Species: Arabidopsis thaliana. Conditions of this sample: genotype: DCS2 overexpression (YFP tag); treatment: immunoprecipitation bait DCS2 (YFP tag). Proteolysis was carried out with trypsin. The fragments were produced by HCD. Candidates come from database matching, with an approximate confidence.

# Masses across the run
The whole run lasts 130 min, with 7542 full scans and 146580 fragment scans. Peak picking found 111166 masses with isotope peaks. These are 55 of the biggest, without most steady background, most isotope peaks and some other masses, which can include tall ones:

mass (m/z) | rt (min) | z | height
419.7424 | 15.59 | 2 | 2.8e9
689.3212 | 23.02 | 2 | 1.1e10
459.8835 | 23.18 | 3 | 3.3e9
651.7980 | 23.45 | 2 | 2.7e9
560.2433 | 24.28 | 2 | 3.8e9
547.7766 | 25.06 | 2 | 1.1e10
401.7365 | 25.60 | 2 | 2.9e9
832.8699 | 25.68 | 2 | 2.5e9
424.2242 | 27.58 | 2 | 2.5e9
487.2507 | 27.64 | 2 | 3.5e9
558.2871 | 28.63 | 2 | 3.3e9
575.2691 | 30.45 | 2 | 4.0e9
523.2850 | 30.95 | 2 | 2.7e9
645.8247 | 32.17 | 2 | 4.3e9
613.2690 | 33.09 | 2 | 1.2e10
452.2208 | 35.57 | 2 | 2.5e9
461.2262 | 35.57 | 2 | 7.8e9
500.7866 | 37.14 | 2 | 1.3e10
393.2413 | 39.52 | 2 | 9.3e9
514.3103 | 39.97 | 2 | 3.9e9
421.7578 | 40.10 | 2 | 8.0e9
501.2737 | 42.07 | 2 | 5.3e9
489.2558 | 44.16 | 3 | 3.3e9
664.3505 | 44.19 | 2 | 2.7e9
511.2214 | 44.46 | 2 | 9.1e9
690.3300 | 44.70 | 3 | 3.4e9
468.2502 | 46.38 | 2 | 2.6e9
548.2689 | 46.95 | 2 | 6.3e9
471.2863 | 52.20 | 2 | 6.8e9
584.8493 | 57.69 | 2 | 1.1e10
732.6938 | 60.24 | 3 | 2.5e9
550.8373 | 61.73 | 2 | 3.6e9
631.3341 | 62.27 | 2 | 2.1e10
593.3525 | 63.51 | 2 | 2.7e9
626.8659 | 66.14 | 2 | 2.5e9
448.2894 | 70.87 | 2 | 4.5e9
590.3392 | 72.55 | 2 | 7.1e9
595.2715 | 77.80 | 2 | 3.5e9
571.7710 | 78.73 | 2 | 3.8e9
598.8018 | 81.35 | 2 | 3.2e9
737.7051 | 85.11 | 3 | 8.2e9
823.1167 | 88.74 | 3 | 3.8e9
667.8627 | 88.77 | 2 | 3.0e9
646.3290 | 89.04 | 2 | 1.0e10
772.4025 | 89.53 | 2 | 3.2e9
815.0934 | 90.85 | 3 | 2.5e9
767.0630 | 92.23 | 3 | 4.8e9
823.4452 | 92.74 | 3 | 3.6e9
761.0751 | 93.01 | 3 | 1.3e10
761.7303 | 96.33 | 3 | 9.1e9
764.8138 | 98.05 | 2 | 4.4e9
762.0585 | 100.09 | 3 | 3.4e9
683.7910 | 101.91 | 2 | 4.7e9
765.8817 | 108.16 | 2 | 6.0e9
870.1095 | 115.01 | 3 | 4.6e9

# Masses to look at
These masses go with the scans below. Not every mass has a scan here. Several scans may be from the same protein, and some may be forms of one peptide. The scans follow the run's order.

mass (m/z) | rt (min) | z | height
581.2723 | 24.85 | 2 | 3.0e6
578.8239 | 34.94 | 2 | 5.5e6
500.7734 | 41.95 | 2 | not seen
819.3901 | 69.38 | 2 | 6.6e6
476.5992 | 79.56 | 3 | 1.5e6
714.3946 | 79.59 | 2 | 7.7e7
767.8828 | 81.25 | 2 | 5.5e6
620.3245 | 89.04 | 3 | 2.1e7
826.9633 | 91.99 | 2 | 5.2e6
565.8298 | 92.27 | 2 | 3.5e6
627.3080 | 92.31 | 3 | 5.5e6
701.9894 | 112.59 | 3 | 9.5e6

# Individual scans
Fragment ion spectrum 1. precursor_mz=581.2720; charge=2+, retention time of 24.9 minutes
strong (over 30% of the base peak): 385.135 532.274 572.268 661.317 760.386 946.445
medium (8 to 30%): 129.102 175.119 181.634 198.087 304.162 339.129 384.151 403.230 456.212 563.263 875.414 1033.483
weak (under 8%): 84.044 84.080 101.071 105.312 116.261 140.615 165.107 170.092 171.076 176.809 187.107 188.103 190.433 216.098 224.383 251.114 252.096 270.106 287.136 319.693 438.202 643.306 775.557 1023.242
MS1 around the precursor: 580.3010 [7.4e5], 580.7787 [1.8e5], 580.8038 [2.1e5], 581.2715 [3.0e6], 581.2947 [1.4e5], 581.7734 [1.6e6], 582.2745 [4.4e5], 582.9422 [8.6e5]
Match: QSADVEEVER (99%)
Ions assigned: immonium E-H2O 84.044, a1 101.071, y1 175.119, a2 188.103, b2-H2O 198.087, b2 216.098, b3-NH3 270.106, b3 287.136, y2 304.162, b4-H2O 384.151, b4-NH3 385.135, y3 403.230, y4 532.274, p-H2O^2 572.268, y5-H2O 643.306, y5 661.317, y6 760.386, y7 875.414, y8 946.445, y9 1033.483

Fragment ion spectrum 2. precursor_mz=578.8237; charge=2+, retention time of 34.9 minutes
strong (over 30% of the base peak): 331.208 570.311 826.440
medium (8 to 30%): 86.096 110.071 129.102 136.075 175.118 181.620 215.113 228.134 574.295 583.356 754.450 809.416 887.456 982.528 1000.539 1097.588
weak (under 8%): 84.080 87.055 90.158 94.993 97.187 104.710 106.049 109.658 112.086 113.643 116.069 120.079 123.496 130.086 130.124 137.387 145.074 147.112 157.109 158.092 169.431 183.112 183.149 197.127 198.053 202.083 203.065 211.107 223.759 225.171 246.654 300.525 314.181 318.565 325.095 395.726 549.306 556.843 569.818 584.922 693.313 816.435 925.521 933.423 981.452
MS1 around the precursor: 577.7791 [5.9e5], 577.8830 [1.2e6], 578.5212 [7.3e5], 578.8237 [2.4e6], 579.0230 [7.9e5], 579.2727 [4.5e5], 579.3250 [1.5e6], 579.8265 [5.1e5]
Match: RLALEQDVGR (99%)
Ions assigned: immonium L/I 86.096, immonium R-NH3 112.086, y1-H2O 157.109, y1-NH3 158.092, y1 175.118, y2-NH3 215.113, y3-NH3 314.181, y3 331.208, p-H2O^2 569.818, p-NH3^2 570.311, y5 574.295, b5 583.356, b7-NH3 809.416, b7 826.440, y8 887.456, b9 982.528, y9 1000.539

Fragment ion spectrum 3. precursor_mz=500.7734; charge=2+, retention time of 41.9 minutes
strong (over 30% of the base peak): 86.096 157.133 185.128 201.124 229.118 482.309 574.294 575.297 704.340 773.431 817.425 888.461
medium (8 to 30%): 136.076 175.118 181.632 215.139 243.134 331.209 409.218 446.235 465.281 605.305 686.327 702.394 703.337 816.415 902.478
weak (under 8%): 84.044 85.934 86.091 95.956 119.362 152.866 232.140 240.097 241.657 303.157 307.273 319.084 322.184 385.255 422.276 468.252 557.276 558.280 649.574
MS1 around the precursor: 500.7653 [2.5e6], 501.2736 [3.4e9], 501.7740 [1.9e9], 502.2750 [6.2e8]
Relative to scan 2, the neutral mass is about 156.10 Da lighter. The peaks in common include that scan's y1, y3 and y5.
Match: LALEQDVGR (99%)
Ions assigned: immonium E-H2O 84.044, immonium L/I 86.096, a2 157.133, y1 175.118, b2 185.128, y2 232.140, y3 331.209, y4 446.235, y5 574.294, y6 703.337, y7 816.415

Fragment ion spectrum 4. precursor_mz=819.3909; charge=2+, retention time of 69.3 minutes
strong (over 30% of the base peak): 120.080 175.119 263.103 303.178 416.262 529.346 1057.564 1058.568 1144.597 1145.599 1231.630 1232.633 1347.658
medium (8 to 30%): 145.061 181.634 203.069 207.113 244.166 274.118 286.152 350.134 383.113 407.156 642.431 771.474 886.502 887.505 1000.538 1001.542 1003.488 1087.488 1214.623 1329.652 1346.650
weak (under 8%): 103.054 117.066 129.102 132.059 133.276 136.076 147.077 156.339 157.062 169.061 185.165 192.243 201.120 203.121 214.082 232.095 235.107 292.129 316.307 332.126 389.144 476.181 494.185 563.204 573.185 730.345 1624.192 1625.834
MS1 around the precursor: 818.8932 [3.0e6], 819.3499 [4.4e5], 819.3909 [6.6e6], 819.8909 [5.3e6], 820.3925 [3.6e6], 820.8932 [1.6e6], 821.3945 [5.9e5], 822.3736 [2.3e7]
Match: GSFDSSGNDELLIQR (99%)
Ions assigned: a2 117.066, immonium F 120.080, b2 145.061, y1 175.119, internal SF-CO 207.113, internal SF 235.107, internal FD 263.103, b3-H2O 274.118, y2-NH3 286.152, b3 292.129, y2 303.178, internal SFD-H2O 332.126, internal SFD 350.134, b4-H2O 389.144, b4 407.156, y3 416.262, b5-H2O 476.181, b5 494.185, y4 529.346, b6-H2O 563.204, y5 642.431, y6 771.474, y7 886.502, y7+i 887.505, y8 1000.538, y9 1057.564, y10 1144.597, y11 1231.630, y12 1346.650

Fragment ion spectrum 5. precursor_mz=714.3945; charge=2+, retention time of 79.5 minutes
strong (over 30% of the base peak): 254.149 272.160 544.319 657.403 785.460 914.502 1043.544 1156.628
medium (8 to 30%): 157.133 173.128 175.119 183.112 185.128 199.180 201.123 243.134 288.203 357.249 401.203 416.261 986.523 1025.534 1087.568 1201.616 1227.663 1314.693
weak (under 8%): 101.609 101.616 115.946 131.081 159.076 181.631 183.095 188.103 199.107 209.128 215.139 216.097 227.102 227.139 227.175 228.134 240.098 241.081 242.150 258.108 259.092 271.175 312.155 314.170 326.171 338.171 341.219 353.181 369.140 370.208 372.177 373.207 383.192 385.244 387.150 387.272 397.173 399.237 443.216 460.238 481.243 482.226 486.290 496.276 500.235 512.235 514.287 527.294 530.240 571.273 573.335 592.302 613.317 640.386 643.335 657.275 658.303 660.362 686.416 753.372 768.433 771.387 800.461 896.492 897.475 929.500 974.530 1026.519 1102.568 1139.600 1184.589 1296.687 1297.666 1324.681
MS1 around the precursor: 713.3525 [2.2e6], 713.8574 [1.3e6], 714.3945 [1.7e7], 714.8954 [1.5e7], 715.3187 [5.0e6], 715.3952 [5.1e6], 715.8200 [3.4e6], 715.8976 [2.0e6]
Match: ILNTGENLGEVLR (99%)
Ions assigned: y1 175.119, a2 199.180, b2 227.175, y2-NH3 271.175, y2 288.203, b3 341.219, y3 387.272, y5 573.335, y11-H2O^2 592.302, y6 686.416, y7 800.461, y8 929.500, y9 986.523, y10 1087.568, y11-NH3 1184.589, y11 1201.616, y12-H2O 1296.687, y12-NH3 1297.666, y12 1314.693

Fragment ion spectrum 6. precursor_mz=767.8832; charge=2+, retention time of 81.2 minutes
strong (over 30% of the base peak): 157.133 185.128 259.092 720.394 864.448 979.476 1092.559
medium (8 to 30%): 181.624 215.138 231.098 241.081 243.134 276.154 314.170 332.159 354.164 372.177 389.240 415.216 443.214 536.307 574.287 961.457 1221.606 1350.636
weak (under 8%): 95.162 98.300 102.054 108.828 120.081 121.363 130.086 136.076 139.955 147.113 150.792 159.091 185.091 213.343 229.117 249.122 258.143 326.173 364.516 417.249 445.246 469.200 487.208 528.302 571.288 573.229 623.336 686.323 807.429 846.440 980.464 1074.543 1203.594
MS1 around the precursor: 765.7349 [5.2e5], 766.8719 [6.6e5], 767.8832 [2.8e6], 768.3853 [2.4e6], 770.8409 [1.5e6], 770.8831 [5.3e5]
Match: ALEEIDGSPSFLEK (99%)
Ions assigned: immonium E 102.054, immonium F 120.081, y1-NH3 130.086, y1 147.113, a2 157.133, internal SP 185.091, b2 185.128, internal LE-CO 215.138, internal ID 229.117, internal EE-CO 231.098, internal EE-H2O 241.081, internal LE 243.134, y2-H2O 258.143, internal EE 259.092, y2 276.154, b3 314.170, internal PSF 332.159, internal LEE-H2O 354.164, internal LEE 372.177, y3 389.240, b4 443.214, internal PSFL 445.246, internal EEID 487.208, y4 536.307, internal PSFLE 574.287, y5 623.336, y6 720.394, y7 807.429, y8-H2O 846.440, y8 864.448, y9-H2O 961.457, y9 979.476, y10-H2O 1074.543, y10 1092.559, y11-H2O 1203.594, y11 1221.606, y12 1350.636

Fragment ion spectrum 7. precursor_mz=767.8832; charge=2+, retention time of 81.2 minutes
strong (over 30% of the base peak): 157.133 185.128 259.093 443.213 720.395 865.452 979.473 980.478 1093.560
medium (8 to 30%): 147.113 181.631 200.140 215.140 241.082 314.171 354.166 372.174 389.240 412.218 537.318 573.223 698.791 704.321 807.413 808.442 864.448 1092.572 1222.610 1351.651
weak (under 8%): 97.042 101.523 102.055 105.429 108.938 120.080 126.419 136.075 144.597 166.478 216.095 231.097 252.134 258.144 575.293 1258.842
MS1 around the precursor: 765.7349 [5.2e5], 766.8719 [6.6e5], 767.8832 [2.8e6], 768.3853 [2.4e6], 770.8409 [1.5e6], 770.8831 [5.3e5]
Same precursor as scan 6 and at about the same time. Shared peaks include that scan's b2, b3, b4, y1, y3, y6, y8 and y9.
Match: ALEEIDGSPSFLEK (99%)
Ions assigned: immonium E 102.055, immonium F 120.080, y1 147.113, a2 157.133, b2 185.128, internal EE-CO 231.097, internal EE-H2O 241.082, y2-H2O 258.144, internal EE 259.093, b3 314.171, internal LEE-H2O 354.166, internal LEE 372.174, y3 389.240, b4 443.213, y6 720.395, y8 864.448, y9 979.473

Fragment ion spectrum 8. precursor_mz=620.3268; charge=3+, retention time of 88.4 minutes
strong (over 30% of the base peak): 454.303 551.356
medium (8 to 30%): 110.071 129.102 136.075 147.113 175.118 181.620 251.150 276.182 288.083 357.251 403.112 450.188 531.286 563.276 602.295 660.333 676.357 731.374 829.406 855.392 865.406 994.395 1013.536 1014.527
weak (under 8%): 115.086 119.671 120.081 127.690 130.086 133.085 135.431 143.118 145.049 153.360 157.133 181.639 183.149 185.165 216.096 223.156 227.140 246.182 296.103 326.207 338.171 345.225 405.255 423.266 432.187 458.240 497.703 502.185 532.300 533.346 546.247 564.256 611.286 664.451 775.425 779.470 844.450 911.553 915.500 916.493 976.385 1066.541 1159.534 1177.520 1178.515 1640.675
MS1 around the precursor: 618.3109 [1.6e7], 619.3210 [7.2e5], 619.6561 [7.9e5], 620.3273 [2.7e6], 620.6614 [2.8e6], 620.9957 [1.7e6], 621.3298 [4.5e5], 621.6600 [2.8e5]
Match: TRAELEEIALAEADVAR isolated at M+2 (90%)
Ions assigned: y1 175.118, y3 345.225, b4 458.240, y5 531.286, y6 660.333, y7 731.374, b7 829.406, y8 844.450, y9 915.500, b9 1013.536

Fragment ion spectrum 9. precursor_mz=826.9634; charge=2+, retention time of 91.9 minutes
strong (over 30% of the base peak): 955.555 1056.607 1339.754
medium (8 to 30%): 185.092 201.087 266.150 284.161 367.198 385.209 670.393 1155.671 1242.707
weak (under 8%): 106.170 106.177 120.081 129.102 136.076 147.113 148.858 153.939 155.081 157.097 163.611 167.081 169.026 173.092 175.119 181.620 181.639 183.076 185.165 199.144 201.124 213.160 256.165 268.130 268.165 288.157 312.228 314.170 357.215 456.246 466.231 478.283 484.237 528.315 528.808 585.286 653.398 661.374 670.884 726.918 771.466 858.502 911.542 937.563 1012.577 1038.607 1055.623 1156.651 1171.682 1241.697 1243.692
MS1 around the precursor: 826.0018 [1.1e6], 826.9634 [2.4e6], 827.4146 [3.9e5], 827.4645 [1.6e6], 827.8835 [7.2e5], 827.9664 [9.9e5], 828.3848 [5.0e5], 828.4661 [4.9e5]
Match: EAIPSVTPSTPLTALR (99%)
Ions assigned: internal PS-CO 157.097, internal PS-H2O 167.081, a2 173.092, y1 175.119, b2-H2O 183.076, internal PS 185.092, b2 201.087, internal VT 201.124, internal PSV-H2O 266.150, internal PSV 284.161, internal SVT 288.157, b3 314.170, internal PSVT 385.209, y9^2 478.283, y10^2 528.808, y6-NH3 653.398, y13-H2O^2 661.374, y14^2 726.918, y7 771.466, y8 858.502, y9 955.555, y10-H2O 1038.607, y10 1056.607, y11 1155.671, y12 1242.707, y13 1339.754

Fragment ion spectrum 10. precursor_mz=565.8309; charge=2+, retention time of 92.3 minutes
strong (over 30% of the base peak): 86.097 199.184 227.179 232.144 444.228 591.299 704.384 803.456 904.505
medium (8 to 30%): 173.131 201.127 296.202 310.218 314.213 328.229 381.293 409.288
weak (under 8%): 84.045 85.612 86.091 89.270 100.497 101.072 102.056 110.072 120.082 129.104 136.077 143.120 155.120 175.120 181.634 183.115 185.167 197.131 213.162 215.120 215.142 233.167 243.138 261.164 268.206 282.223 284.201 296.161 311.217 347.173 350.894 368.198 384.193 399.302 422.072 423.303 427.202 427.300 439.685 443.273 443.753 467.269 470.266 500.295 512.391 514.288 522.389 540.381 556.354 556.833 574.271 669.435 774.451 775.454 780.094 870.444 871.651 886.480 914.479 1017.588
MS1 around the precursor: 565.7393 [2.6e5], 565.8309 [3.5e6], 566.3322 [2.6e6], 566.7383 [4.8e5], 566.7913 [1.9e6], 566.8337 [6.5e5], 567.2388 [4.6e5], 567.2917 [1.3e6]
Match: LLTVLFPDGR (99%)
Ions assigned: immonium L/I 86.097, immonium F 120.082, internal TV-CO 173.131, y1 175.120, internal TV-H2O 183.115, internal VL-CO 185.167, internal LT-H2O 197.131, a2 199.184, internal TV 201.127, internal VL 213.162, y2-NH3 215.120, internal LT 215.142, b2 227.179, y2 232.144, internal LF-CO 233.167, internal LF 261.164, internal LTV-H2O 296.202, b3-H2O 310.218, internal LTV 314.213, b3 328.229, y3 347.173, a4 399.302, b4-H2O 409.288, y4-NH3 427.202, b4 427.300, y8-H2O^2 443.753, y4 444.228, y9-H2O^2 500.295, a5 512.391, b5 540.381, p-H2O^2 556.833, y5-NH3 574.271, y5 591.299, y6 704.384, y7 803.456, y8 904.505, y9 1017.588

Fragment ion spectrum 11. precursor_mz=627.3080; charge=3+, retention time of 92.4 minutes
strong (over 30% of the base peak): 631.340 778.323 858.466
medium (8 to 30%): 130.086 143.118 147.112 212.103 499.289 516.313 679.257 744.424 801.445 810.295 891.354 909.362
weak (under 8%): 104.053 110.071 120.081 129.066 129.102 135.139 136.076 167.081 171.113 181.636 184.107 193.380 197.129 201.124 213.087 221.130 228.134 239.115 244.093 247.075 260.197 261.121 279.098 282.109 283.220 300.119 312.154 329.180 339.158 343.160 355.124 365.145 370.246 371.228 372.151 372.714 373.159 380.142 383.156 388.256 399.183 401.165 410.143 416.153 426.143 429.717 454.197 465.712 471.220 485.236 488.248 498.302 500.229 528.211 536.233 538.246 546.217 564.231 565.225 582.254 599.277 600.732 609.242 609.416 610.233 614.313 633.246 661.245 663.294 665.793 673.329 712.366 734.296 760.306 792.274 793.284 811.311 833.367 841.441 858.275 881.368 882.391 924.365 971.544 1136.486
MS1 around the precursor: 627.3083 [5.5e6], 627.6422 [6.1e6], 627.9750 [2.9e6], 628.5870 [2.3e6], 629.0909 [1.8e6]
Match: VPDSTYDMIGGLDQQIK (99%)
Ions assigned: immonium M 104.053, y1-H2O 129.102, y1-NH3 130.086, immonium Y 136.076, internal IG-CO 143.118, y1 147.112, internal IG 171.113, b2 197.129, internal PD 213.087, internal IGG 228.134, internal DQ 244.093, internal DM 247.075, y2 260.197, internal YD 279.098, internal PDS-H2O 282.109, internal PDS 300.119, b3 312.154, internal GGLD 343.160, y3-H2O 370.246, y3-NH3 371.228, internal DQQ 372.151, y6^2 372.714, internal TYD 380.142, y3 388.256, b4 399.183, internal PDST 401.165, internal LDQQ 485.236, y4-H2O 498.302, y4-NH3 499.289, b5 500.229, y4 516.313, internal PDSTY 564.231, y5-NH3 614.313, y5 631.340, b6 663.294, internal PDSTYD 679.257, y6 744.424, b7-H2O 760.306, b7 778.323, y7 801.445, y8-NH3 841.441, y8 858.466, a8 881.368, b8-H2O 891.354, b8 909.362, y9 971.544, b11 1136.486

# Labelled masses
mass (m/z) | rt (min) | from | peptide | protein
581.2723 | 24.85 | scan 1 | QSADVEEVER | ROPGAP6 (or a close relative)
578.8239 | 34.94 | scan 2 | RLALEQDVGR | ROPGAP6
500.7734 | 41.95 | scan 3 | LALEQDVGR | ROPGAP6
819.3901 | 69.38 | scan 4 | GSFDSSGNDELLIQR | ROPGAP6
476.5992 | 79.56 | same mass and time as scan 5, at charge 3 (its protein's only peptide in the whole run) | ILNTGENLGEVLR | TMN6 (rests on one peptide)
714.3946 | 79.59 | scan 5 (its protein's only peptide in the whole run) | ILNTGENLGEVLR | TMN6 (rests on one peptide)
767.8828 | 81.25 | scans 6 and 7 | ALEEIDGSPSFLEK | ROPGAP6
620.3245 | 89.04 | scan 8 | TRAELEEIALAEADVAR isolated at M+2 | ROPGAP6 (or a close relative)
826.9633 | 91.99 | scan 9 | EAIPSVTPSTPLTALR | ROPGAP6
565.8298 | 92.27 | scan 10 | LLTVLFPDGR | ROPGAP6 (or a close relative)
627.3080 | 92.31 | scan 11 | VPDSTYDMIGGLDQQIK | RPT6A (or a close relative)
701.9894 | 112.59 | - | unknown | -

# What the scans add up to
- Scans 1, 2, 3, 4, 6, 7, 8, 9 and 10: 8 peptides of Rho GTPase-activating protein 6 (ROPGAP6, Q9FMP8). These scans cover residues 89-98, 173-186, 204-213, 501-516, 554-568, 605-614 and 649-665 of its 827 residues. 3 of the peptides could also come from a close relative.